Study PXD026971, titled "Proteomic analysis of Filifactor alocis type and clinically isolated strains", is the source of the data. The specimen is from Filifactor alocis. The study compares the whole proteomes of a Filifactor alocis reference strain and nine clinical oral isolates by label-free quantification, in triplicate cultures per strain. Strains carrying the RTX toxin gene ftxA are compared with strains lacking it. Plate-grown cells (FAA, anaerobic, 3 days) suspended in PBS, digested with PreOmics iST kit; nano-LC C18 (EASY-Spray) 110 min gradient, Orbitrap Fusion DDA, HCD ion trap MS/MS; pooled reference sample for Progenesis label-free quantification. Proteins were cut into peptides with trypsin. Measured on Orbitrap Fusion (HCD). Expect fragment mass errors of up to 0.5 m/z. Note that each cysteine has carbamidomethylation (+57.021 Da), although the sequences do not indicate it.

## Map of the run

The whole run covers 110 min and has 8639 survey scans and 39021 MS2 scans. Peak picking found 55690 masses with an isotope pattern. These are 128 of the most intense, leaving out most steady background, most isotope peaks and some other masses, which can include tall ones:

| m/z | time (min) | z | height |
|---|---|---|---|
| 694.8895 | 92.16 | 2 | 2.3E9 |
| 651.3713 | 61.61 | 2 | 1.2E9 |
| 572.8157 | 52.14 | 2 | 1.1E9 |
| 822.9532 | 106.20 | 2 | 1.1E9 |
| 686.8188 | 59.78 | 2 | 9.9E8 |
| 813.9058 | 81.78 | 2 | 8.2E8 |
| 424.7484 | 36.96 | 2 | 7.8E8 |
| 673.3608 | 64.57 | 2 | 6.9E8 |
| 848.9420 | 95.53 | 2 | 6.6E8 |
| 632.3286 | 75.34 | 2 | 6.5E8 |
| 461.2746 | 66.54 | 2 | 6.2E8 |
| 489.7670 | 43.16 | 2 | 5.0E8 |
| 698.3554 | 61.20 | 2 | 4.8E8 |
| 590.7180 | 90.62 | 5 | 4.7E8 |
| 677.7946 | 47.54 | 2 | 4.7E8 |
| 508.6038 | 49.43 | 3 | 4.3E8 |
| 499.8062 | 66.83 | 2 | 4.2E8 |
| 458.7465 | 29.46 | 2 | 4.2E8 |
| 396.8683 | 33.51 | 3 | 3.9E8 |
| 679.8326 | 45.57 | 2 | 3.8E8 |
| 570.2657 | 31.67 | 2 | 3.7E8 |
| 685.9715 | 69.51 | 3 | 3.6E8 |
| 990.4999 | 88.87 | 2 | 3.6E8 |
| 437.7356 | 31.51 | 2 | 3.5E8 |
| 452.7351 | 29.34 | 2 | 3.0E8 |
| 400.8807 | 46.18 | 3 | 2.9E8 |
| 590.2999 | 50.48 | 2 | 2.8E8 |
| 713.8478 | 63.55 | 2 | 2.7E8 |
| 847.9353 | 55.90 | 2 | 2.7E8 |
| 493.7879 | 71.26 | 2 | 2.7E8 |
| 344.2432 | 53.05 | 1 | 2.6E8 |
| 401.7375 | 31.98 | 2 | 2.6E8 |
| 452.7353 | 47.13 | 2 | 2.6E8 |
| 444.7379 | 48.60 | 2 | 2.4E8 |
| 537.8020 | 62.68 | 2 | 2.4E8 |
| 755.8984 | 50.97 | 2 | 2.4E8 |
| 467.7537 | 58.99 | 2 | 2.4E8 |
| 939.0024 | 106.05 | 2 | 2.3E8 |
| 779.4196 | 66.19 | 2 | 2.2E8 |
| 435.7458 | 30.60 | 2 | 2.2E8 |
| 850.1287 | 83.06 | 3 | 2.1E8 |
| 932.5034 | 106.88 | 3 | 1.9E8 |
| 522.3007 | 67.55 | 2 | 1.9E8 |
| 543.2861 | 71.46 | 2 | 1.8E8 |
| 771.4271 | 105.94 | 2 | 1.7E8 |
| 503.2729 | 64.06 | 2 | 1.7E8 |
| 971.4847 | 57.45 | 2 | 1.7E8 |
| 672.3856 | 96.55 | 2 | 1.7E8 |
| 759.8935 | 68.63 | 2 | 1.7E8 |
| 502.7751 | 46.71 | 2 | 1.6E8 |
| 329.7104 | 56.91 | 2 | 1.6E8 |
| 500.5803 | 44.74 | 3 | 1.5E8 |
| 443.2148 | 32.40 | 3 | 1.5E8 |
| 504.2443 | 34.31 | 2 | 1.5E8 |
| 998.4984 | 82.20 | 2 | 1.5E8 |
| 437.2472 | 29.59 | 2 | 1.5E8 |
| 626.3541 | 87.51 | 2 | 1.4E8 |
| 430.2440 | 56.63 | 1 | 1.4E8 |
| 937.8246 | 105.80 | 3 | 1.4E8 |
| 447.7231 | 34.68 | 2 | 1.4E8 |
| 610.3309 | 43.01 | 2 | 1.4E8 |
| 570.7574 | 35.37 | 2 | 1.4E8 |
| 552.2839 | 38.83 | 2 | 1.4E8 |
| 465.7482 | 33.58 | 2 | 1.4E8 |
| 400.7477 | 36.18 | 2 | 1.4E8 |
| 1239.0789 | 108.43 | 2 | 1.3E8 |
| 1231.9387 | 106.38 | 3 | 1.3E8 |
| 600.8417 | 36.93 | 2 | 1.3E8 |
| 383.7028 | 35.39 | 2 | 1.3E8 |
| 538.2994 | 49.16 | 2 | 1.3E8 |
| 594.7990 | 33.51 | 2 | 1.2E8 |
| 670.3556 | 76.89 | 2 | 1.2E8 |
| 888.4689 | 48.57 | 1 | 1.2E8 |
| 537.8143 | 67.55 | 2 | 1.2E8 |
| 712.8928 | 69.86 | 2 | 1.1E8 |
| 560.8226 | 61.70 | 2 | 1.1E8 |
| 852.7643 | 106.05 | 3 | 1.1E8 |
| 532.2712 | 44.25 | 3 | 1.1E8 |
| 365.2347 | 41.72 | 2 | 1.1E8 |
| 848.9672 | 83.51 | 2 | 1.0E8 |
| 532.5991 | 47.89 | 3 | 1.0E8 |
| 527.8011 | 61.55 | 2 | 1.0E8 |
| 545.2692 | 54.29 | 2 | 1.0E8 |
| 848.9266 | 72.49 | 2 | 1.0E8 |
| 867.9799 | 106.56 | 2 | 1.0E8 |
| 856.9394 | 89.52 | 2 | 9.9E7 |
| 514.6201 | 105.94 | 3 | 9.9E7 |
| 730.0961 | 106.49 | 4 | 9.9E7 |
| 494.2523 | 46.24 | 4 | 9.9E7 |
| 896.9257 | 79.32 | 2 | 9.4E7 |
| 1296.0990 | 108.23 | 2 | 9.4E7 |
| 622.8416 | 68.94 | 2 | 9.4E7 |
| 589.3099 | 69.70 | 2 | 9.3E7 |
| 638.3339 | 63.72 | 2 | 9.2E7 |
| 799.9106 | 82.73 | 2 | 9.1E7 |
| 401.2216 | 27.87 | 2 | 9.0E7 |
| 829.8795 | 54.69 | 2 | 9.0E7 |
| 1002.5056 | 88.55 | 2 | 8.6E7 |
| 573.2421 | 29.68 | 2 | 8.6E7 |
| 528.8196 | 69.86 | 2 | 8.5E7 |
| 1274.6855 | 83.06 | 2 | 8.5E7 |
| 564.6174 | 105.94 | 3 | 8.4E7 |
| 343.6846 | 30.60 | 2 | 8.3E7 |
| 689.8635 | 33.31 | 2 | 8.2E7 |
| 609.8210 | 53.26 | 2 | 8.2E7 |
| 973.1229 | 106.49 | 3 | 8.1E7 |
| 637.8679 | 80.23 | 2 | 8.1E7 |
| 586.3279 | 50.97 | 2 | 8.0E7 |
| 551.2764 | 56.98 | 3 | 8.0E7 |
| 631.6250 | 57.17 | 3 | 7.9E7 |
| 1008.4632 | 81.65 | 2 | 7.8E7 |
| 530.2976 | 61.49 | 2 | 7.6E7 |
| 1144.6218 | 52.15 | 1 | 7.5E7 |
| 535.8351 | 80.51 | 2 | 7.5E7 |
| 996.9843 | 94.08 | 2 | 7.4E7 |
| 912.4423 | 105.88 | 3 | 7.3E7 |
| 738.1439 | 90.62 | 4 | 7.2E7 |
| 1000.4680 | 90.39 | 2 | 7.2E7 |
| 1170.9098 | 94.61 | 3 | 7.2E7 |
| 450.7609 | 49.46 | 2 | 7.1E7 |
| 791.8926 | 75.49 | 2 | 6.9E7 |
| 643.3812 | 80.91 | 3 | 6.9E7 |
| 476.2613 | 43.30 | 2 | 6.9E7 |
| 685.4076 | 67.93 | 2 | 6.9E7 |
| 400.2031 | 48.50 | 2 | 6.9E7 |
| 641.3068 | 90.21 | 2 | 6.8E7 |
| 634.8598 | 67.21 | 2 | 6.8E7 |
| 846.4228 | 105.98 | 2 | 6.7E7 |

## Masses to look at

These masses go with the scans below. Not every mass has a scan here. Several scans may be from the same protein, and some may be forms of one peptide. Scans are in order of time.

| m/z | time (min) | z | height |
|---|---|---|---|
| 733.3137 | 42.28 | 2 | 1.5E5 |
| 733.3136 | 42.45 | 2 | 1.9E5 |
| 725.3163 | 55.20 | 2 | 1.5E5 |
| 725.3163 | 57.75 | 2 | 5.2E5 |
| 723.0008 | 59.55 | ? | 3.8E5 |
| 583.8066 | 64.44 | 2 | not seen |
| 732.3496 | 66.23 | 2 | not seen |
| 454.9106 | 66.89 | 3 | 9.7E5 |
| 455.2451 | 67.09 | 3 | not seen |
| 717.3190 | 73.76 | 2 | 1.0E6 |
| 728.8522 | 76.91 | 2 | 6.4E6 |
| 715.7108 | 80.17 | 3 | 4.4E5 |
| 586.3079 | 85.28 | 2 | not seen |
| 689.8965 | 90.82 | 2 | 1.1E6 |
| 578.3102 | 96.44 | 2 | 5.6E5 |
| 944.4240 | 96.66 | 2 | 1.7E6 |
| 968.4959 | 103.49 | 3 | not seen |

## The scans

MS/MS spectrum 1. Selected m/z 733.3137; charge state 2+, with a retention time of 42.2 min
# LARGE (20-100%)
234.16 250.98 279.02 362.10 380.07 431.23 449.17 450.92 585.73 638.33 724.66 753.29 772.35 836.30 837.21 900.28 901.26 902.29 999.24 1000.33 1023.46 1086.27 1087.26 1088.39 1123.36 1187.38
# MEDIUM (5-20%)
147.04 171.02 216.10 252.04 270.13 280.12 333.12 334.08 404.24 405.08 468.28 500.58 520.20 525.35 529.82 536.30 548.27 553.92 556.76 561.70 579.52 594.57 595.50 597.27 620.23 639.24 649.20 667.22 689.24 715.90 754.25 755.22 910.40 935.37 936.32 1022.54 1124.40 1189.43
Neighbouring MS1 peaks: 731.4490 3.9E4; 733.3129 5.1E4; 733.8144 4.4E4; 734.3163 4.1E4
What each peak is: 147.04 is y1, 234.16 is y2, 333.12 is y3, 404.24 is y4, 638.33 is y6, 753.29 is y7, 900.28 is y8, 450.92 is y8++, 999.24 is y9, 1086.27 is y10, 1187.38 is y11, 279.02 is b2, 380.07 is b3, 216.10 is y2-H2O, 620.23 is y6-H2O, 362.10 is b3-H2O, 449.17 is b4-H2O, 548.27 is b5-H2O, 250.98 is a2, 639.24 is y6 M+1, 754.25 is y7 M+1, 1087.26 is y10 M+1
Suggested sequence: DYTSVM[+15.9949]DSM[+15.9949]AVSK
Est. probability: 0.99
Protein: Peptidase, M20/M25/M40 family (HMPREF0389_00450, D6GS93)

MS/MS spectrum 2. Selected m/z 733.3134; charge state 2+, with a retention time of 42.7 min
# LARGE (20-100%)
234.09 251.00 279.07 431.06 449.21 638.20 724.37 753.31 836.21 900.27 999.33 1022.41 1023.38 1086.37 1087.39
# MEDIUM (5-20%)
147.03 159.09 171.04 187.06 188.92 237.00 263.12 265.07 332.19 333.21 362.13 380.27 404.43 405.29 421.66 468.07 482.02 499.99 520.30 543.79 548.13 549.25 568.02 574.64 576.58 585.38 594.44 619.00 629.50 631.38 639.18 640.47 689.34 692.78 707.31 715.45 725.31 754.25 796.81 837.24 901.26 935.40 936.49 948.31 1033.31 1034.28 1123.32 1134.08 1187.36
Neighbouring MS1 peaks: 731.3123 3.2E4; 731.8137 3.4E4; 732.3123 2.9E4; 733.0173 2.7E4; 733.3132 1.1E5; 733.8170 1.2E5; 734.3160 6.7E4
Same precursor as scan 1 and at about the same time. The peaks in common include that scan's y2, y3, y6, y7, y8, y9, y10 and y11.
What each peak is: 147.03 is y1, 234.09 is y2, 333.21 is y3, 638.20 is y6, 753.31 is y7, 900.27 is y8, 999.33 is y9, 1086.37 is y10, 543.79 is y10++, 1187.36 is y11, 594.44 is y11++, 279.07 is b2, 362.13 is b3-H2O, 449.21 is b4-H2O, 548.13 is b5-H2O, 251.00 is a2, 1034.28 is a9, 724.37 is prec-H2O++, 639.18 is y6 M+1, 754.25 is y7 M+1, 901.26 is y8 M+1, 1087.39 is y10 M+1
Suggested sequence: DYTSVM[+15.9949]DSM[+15.9949]AVSK
Est. probability: 0.99
Protein: Peptidase, M20/M25/M40 family (HMPREF0389_00450, D6GS93)

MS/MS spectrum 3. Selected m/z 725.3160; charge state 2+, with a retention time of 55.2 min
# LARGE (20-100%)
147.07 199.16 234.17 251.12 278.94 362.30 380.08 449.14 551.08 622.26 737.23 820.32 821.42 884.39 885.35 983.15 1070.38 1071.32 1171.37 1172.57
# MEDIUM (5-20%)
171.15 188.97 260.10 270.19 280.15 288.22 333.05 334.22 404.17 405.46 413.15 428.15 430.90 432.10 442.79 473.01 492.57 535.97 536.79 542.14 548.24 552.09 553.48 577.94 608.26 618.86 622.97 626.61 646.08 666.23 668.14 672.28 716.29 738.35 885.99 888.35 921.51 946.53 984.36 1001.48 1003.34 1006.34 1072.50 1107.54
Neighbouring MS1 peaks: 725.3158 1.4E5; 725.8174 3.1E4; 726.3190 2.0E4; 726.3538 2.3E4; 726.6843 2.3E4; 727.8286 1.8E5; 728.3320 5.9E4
Compared with scan 2, the neutral mass is about 15.99 Da lighter. Shared peaks include that scan's b2, y1, y2 and y3. Moved by the same mass, divided by the ion's charge: scan 2's y6 to 622.26, y7 to 737.23, y8 to 884.39, y10 to 1070.38, y10++ to 535.97.
What each peak is: 147.07 is y1, 234.17 is y2, 333.05 is y3, 404.17 is y4, 622.26 is y6, 737.23 is y7, 884.39 is y8, 442.79 is y8++, 1070.38 is y10, 535.97 is y10++, 1171.37 is y11, 278.94 is b2, 380.08 is b3, 449.14 is b4-H2O, 548.24 is b5-H2O, 251.12 is a2, 716.29 is prec-H2O++, 738.35 is y7 M+1, 885.35 is y8 M+1, 1172.57 is y11 M+1
Suggested sequence: DYTSVM[+15.9949]DSMAVSK
Est. probability: 0.98
Protein: Peptidase, M20/M25/M40 family (HMPREF0389_00450, D6GS93)

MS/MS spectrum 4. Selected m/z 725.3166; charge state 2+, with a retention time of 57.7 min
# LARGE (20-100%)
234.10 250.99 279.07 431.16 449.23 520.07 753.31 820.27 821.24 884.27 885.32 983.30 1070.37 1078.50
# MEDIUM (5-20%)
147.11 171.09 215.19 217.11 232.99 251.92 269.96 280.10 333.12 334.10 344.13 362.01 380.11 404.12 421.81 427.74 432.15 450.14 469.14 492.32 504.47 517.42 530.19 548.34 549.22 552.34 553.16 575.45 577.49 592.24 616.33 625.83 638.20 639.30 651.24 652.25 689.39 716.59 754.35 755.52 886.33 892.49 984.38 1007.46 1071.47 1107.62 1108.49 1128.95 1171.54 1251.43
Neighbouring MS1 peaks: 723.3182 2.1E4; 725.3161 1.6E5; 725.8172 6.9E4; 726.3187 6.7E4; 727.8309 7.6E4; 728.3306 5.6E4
The same precursor as scan 3, but 2 min later. A modification may sit on another residue here, which would move the fragments between the two sites. The peaks in common include that scan's b3, y1, y2, y3, y4, y8, y10 and y11.
What each peak is: 147.11 is y1, 234.10 is y2, 333.12 is y3, 404.12 is y4, 638.20 is y6, 753.31 is y7, 884.27 is y8, 983.30 is y9, 492.32 is y9++, 1070.37 is y10, 1171.54 is y11, 279.07 is b2, 380.11 is b3, 217.11 is y2-NH3, 362.01 is b3-H2O, 250.99 is a2, 754.35 is y7 M+1, 885.32 is y8 M+1, 984.38 is y9 M+1, 1071.47 is y10 M+1
Suggested sequence: DYTSVMDSM[+15.9949]AVSK
Est. probability: 0.99
Protein: Peptidase, M20/M25/M40 family (HMPREF0389_00450, D6GS93)

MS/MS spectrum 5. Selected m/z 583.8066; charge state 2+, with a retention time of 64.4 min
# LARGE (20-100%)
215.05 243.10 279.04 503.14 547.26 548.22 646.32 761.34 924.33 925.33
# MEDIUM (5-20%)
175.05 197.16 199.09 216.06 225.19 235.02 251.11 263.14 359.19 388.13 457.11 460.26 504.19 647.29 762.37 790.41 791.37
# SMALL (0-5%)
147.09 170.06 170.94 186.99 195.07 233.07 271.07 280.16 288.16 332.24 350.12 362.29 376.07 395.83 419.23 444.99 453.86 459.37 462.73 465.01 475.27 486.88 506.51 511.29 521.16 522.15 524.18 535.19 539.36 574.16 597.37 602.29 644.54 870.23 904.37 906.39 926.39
What each peak is: 175.05 is y1, 288.16 is y2, 359.19 is y3, 460.26 is y4, 547.26 is y5, 646.32 is y6, 761.34 is y7, 924.33 is y8, 462.73 is y8++, 243.10 is b2, 521.16 is b4, 906.39 is y8-H2O, 225.19 is b2-H2O, 388.13 is b3-H2O, 503.14 is b4-H2O, 602.29 is b5-H2O, 790.41 is b7-H2O, 215.05 is a2, 548.22 is y5 M+1, 647.29 is y6 M+1, 762.37 is y7 M+1, 925.33 is y8 M+1
Suggested sequence: EIYDVSTALR
Est. probability: 0.99
Protein: Peptidase, M20/M25/M40 family (HMPREF0389_00450, D6GS93)

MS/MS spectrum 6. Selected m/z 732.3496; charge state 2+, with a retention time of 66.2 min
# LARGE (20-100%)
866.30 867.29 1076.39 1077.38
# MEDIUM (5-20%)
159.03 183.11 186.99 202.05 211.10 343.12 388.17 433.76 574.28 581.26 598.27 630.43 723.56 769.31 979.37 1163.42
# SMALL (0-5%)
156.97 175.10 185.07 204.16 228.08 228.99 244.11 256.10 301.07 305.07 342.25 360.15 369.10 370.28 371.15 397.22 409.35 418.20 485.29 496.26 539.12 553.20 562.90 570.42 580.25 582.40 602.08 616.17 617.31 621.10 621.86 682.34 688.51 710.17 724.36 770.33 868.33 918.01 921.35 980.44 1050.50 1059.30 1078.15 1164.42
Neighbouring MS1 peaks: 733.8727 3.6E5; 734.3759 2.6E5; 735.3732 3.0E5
What each peak is: 175.10 is y1, 496.26 is y4, 682.34 is y5, 769.31 is y6, 866.30 is y7, 433.76 is y7++, 979.37 is y8, 1076.39 is y9, 1163.42 is y10, 186.99 is b2, 301.07 is b3, 388.17 is b4, 485.29 is b5, 598.27 is b6, 156.97 is y1-H2O, 228.08 is y2-H2O, 580.25 is b6-H2O, 581.26 is b6-NH3, 360.15 is a4, 723.56 is prec-H2O++, 770.33 is y6 M+1, 867.29 is y7 M+1, 980.44 is y8 M+1, 1077.38 is y9 M+1, 1164.42 is y10 M+1
Suggested sequence: GENSPLPSWSYAR
Est. probability: 0.99
Protein: Peptidase, M20/M25/M40 family (HMPREF0389_00450, D6GS93)

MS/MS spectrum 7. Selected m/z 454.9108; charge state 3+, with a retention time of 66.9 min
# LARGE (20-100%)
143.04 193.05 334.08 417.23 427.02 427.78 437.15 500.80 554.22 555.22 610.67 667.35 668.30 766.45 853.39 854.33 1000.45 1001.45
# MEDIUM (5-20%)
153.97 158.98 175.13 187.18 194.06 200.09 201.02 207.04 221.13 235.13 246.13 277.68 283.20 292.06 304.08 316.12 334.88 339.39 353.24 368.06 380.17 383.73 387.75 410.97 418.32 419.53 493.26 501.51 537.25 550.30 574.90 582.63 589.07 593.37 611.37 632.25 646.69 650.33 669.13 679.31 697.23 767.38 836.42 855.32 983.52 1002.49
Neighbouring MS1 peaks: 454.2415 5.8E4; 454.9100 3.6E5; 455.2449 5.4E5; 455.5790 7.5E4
What each peak is: 175.13 is y1, 304.08 is y2, 417.23 is y3, 554.22 is y4, 277.68 is y4++, 667.35 is y5, 766.45 is y6, 383.73 is y6++, 853.39 is y7, 1000.45 is y8, 500.80 is y8++, 582.63 is y9++, 610.67 is y10++, 646.69 is y11++, 143.04 is b2, 200.09 is b3, 537.25 is y4-NH3, 650.33 is y5-NH3, 836.42 is y7-NH3, 983.52 is y8-NH3, 555.22 is y4 M+1, 668.30 is y5 M+1, 767.38 is y6 M+1, 854.33 is y7 M+1, 1001.45 is y8 M+1
Suggested sequence: AAGYFSVLHLER
Est. probability: 0.99
Protein: Peptidase, M20/M25/M40 family (HMPREF0389_00450, D6GS93)

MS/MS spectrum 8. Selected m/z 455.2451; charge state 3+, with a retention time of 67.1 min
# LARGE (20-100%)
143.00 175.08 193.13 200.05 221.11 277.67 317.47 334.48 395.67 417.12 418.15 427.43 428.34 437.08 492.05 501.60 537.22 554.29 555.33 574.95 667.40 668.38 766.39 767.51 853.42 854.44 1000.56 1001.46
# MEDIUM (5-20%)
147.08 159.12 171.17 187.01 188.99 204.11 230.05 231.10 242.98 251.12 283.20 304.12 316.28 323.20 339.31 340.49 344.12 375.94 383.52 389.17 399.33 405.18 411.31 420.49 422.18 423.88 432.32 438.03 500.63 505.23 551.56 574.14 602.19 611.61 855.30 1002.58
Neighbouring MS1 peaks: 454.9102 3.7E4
What each peak is: 175.08 is y1, 304.12 is y2, 417.12 is y3, 554.29 is y4, 277.67 is y4++, 667.40 is y5, 766.39 is y6, 853.42 is y7, 427.43 is y7++, 1000.56 is y8, 143.00 is b2, 200.05 is b3, 405.18 is b8++, 537.22 is y4-NH3, 334.48 is y8+++ or y5++, 555.33 is y4 M+1, 668.38 is y5 M+1, 767.51 is y6 M+1, 854.44 is y7 M+1, 1001.46 is y8 M+1
Suggested sequence: AAGYFSVLHLER with an M+1 precursor
Est. probability: 0.99
Protein: Peptidase, M20/M25/M40 family (HMPREF0389_00450, D6GS93)

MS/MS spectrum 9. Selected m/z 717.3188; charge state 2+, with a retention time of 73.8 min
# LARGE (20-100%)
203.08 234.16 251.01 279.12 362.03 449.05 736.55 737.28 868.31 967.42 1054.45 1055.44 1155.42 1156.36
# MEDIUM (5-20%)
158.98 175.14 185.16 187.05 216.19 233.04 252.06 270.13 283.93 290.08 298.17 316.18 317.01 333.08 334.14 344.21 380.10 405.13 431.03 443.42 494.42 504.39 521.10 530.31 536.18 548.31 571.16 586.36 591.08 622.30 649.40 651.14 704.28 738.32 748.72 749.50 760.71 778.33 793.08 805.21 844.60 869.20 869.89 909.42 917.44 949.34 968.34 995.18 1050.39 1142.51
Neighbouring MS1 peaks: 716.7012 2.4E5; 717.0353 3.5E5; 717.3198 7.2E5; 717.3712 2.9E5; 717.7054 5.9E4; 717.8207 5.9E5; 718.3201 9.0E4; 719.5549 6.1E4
Relative to scan 3, the neutral mass is about 15.99 Da lighter. The peaks in common include that scan's b2, b3, y2, y3, y6 and y7. Moved by the same mass: that scan's y8 to 868.31, y10 to 1054.45, y11 to 1155.42.
What each peak is: 234.16 is y2, 333.08 is y3, 622.30 is y6, 737.28 is y7, 868.31 is y8, 967.42 is y9, 1054.45 is y10, 1155.42 is y11, 279.12 is b2, 380.10 is b3, 316.18 is y3-NH3, 362.03 is b3-H2O, 449.05 is b4-H2O, 251.01 is a2, 738.32 is y7 M+1, 869.20 is y8 M+1, 968.34 is y9 M+1, 1055.44 is y10 M+1
Suggested sequence: DYTSVMDSMAVSK
Est. probability: 0.99
Protein: Peptidase, M20/M25/M40 family (HMPREF0389_00450, D6GS93)

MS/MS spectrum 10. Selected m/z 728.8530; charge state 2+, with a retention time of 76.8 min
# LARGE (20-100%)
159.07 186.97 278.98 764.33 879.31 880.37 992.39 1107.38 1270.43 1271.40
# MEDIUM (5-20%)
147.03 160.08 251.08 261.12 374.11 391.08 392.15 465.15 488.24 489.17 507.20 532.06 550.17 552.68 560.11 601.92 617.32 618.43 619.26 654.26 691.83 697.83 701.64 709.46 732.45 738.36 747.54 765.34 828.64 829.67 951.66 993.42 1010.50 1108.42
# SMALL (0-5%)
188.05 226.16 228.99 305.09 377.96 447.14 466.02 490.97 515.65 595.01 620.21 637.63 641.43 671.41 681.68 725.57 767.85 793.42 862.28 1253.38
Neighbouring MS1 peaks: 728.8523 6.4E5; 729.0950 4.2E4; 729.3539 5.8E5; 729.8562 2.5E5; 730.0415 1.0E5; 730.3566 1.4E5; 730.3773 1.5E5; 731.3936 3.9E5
What each peak is: 147.03 is y1, 261.12 is y2, 374.11 is y3, 488.24 is y4, 617.32 is y5, 764.33 is y6, 879.31 is y7, 992.39 is y8, 1107.38 is y9, 1270.43 is y10, 186.97 is b2, 465.15 is b4, 862.28 is y7-NH3, 447.14 is b4-H2O, 560.11 is b5-H2O, 159.07 is a2, 550.17 is a5, 466.02 is b4 M+1, 489.17 is y4 M+1, 618.43 is y5 M+1, 765.34 is y6 M+1, 880.37 is y7 M+1, 993.42 is y8 M+1, 1108.42 is y9 M+1, 1271.40 is y10 M+1
Suggested sequence: SVYDIDFENLNK
Est. probability: 0.99
Protein: Peptidase, M20/M25/M40 family (HMPREF0389_00450, D6GS93)

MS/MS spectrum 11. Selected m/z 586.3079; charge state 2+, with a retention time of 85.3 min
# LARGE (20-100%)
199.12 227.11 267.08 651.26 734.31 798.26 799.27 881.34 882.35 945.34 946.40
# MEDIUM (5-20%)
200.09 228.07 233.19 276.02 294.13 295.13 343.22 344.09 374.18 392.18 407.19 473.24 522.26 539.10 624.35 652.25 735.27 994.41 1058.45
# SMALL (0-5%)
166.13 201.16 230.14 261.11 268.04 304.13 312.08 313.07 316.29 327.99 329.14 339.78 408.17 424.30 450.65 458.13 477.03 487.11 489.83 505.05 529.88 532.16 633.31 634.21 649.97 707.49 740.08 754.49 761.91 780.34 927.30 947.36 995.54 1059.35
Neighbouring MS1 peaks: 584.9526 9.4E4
What each peak is: 294.13 is y2, 407.19 is y3, 522.26 is y4, 651.26 is y5, 798.26 is y6, 945.34 is y7, 473.24 is y7++, 1058.45 is y8, 227.11 is b2, 374.18 is b3, 276.02 is y2-H2O, 634.21 is y5-NH3, 780.34 is y6-H2O, 927.30 is y7-H2O, 199.12 is a2, 408.17 is y3 M+1, 799.27 is y6 M+1, 946.40 is y7 M+1, 1059.35 is y8 M+1
Suggested sequence: ILFFEDLM[+15.9949]K
Est. probability: 0.99
Protein: Peptidase, M20/M25/M40 family (HMPREF0389_00450, D6GS93)

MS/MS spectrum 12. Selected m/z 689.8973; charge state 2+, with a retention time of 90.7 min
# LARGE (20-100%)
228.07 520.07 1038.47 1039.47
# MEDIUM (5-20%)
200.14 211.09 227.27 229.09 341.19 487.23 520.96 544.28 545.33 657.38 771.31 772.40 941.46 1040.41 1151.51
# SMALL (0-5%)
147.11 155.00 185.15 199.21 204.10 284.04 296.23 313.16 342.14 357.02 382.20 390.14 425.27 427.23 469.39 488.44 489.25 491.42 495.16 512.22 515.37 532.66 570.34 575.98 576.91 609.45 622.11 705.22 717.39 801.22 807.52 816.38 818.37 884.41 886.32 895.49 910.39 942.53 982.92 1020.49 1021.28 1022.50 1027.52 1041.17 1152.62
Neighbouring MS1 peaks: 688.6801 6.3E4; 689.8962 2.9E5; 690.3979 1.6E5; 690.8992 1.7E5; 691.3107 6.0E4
What each peak is: 147.11 is y1, 204.10 is y2, 390.14 is y3, 487.23 is y4, 544.28 is y5, 657.38 is y6, 771.31 is y7, 884.41 is y8, 941.46 is y9, 1038.47 is y10, 520.07 is y10++, 1151.51 is y11, 228.07 is b2, 341.19 is b3, 495.16 is b5, 1020.49 is y10-H2O, 211.09 is b2-NH3, 818.37 is b8-NH3, 200.14 is a2, 313.16 is a3, 772.40 is y7 M+1, 942.53 is y9 M+1, 1152.62 is y11 M+1
Suggested sequence: INIPGINLGPWGK
Est. probability: 0.99
Protein: Peptidase, M20/M25/M40 family (HMPREF0389_00450, D6GS93)

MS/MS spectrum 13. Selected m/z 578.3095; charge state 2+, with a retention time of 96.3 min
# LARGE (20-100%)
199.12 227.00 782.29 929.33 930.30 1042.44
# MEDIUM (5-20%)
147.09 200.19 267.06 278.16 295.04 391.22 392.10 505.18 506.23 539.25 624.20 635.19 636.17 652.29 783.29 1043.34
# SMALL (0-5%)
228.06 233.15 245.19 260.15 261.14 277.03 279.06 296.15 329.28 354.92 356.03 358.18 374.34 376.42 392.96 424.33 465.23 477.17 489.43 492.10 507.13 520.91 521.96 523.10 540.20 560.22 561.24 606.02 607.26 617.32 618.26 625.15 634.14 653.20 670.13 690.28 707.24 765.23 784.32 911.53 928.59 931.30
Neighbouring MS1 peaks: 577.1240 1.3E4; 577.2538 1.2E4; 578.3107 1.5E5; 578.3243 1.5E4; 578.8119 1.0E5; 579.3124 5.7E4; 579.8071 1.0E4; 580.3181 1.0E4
Against scan 11, this peptide measures about 16.00 Da lighter. The peaks in common include scan 11's b2. Moved by the same mass: scan 11's y2 to 278.16, y3 to 391.22, y4 to 506.23, y5 to 635.19, y6 to 782.29.
What each peak is: 147.09 is y1, 278.16 is y2, 391.22 is y3, 506.23 is y4, 635.19 is y5, 782.29 is y6, 929.33 is y7, 465.23 is y7++, 1042.44 is y8, 227.00 is b2, 260.15 is y2-H2O, 261.14 is y2-NH3, 617.32 is y5-H2O, 356.03 is b3-H2O, 199.12 is a2, 507.13 is y4 M+1, 636.17 is y5 M+1, 783.29 is y6 M+1, 930.30 is y7 M+1, 1043.34 is y8 M+1
Suggested sequence: ILFFEDLMK
Est. probability: 0.99
Protein: Peptidase, M20/M25/M40 family (HMPREF0389_00450, D6GS93)

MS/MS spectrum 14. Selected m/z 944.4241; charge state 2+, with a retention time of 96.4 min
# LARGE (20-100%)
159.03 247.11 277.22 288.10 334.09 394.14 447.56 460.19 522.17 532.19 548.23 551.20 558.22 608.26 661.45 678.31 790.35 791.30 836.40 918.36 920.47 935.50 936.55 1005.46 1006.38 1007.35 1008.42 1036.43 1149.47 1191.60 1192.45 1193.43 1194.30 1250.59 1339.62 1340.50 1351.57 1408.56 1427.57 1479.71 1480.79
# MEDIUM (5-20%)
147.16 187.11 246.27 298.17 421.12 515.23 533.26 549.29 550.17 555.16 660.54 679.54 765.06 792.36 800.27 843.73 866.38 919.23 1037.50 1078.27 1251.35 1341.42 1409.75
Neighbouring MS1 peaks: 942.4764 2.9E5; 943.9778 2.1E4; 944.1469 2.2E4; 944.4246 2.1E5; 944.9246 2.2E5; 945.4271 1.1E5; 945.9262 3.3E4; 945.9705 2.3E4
What each peak is: 147.16 is y1, 548.23 is y5, 790.35 is y7, 918.36 is y8, 1005.46 is y9, 1191.60 is y10, 187.11 is b2, 334.09 is b3, 1340.50 is b11, 288.10 is y3-NH3, 532.19 is b5-H2O, 1193.43 is b10-H2O, 522.17 is a5, 935.50 is prec-H2O++, 1194.30 is b10-H2O M+1, 1341.42 is b11 M+1
Suggested sequence: EGFESFWSQLEQDSAK
Est. probability: 0.99
Protein: Peptidase, M20/M25/M40 family (HMPREF0389_00450, D6GS93)

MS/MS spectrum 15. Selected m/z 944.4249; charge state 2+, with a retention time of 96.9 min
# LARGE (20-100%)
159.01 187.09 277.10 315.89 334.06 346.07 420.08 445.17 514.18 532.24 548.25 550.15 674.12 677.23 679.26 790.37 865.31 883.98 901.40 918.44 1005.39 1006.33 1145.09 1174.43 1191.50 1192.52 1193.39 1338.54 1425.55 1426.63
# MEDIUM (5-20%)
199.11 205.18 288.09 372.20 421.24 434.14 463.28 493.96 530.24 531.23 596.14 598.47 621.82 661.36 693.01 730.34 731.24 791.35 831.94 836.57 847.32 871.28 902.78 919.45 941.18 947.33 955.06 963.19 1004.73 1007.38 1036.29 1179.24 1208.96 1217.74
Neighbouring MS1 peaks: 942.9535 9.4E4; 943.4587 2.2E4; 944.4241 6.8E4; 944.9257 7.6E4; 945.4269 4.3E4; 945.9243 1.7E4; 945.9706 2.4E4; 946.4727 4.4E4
Same precursor as scan 14. Recurring here: scan 14's b2, b3, y5, y7, y8, y9 and y10.
What each peak is: 420.08 is y4, 548.25 is y5, 677.23 is y6, 790.37 is y7, 918.44 is y8, 1005.39 is y9, 1191.50 is y10, 596.14 is y10++, 1338.54 is y11, 1425.55 is y12, 187.09 is b2, 334.06 is b3, 550.15 is b5, 288.09 is y3-NH3, 530.24 is y5-H2O, 901.40 is y8-NH3, 1174.43 is y10-NH3, 445.17 is b4-H2O, 679.26 is b6-H2O, 865.31 is b7-H2O, 791.35 is y7 M+1, 919.45 is y8 M+1, 1192.52 is y10 M+1, 1426.63 is y12 M+1
Suggested sequence: EGFESFWSQLEQDSAK
Est. probability: 0.99
Protein: Peptidase, M20/M25/M40 family (HMPREF0389_00450, D6GS93)

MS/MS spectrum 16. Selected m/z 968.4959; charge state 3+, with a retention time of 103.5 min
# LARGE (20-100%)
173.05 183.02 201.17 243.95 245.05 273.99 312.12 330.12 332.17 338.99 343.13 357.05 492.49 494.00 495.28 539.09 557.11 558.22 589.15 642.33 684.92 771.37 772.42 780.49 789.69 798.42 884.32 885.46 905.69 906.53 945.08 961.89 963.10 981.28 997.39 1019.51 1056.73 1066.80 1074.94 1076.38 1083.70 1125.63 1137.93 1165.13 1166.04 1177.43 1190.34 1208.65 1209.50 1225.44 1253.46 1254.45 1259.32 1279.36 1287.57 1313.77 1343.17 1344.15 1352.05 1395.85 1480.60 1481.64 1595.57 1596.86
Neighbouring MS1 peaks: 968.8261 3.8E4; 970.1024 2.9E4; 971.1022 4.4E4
What each peak is: 332.17 is y3, 495.28 is y4, 642.33 is y5, 771.37 is y6, 884.32 is y7, 997.39 is y8, 1125.63 is y9, 1253.46 is y10, 1480.60 is y12, 1595.57 is y13, 798.42 is y13++, 905.69 is y15++, 961.89 is y16++, 1019.51 is y17++, 1083.70 is y18++, 1165.13 is y19++, 1208.65 is y20++, 1259.32 is y21++, 1287.57 is y22++, 1352.05 is y23++, 1395.85 is y24++, 201.17 is b2, 330.12 is b3, 981.28 is b9, 1066.80 is b19++, 1343.17 is y23-H2O++, 183.02 is b2-H2O, 557.11 is b6-H2O, 1076.38 is b10-H2O, 1177.43 is b11-H2O, 945.08 is b17-H2O++, 173.05 is a2, 772.42 is y6 M+1, 885.46 is y7 M+1
Suggested sequence: LSEGTSYQDITIDNIQQLLEFYGKK
Est. probability: 0.99
Protein: Peptidase, M20/M25/M40 family (HMPREF0389_00450, D6GS93)

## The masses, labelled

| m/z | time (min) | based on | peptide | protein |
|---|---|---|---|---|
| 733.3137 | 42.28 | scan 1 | DYTSVM[+15.9949]DSM[+15.9949]AVSK | Peptidase, M20/M25/M40 family (D6GS93) |
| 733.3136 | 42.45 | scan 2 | DYTSVM[+15.9949]DSM[+15.9949]AVSK | Peptidase, M20/M25/M40 family (D6GS93) |
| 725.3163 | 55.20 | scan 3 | DYTSVM[+15.9949]DSMAVSK | Peptidase, M20/M25/M40 family (D6GS93) |
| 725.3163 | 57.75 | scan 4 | DYTSVMDSM[+15.9949]AVSK | Peptidase, M20/M25/M40 family (D6GS93) |
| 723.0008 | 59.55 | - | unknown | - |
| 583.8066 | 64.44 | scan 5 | EIYDVSTALR | Peptidase, M20/M25/M40 family (D6GS93) |
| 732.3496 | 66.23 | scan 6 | GENSPLPSWSYAR | Peptidase, M20/M25/M40 family (D6GS93) |
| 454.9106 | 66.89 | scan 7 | AAGYFSVLHLER | Peptidase, M20/M25/M40 family (D6GS93) |
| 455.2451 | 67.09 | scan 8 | AAGYFSVLHLER with an M+1 precursor | Peptidase, M20/M25/M40 family (D6GS93) |
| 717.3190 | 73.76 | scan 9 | DYTSVMDSMAVSK | Peptidase, M20/M25/M40 family (D6GS93) |
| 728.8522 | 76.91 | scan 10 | SVYDIDFENLNK | Peptidase, M20/M25/M40 family (D6GS93) |
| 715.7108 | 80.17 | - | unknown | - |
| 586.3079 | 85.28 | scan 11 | ILFFEDLM[+15.9949]K | Peptidase, M20/M25/M40 family (D6GS93) |
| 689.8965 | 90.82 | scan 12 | INIPGINLGPWGK | Peptidase, M20/M25/M40 family (D6GS93) |
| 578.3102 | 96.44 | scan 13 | ILFFEDLMK | Peptidase, M20/M25/M40 family (D6GS93) |
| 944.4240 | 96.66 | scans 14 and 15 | EGFESFWSQLEQDSAK | Peptidase, M20/M25/M40 family (D6GS93) |
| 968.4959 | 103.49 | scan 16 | LSEGTSYQDITIDNIQQLLEFYGKK | Peptidase, M20/M25/M40 family (D6GS93) |

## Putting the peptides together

- Scans 1, 2, 3, 4, 5, 6, 7, 8, 9, 10, 11, 12, 13, 14, 15 and 16: 9 peptides of Peptidase, M20/M25/M40 family (HMPREF0389_00450, D6GS93). These scans cover residues 262-274, 278-299, 341-349, 355-370, 372-396 and 466-503 of its 537 residues.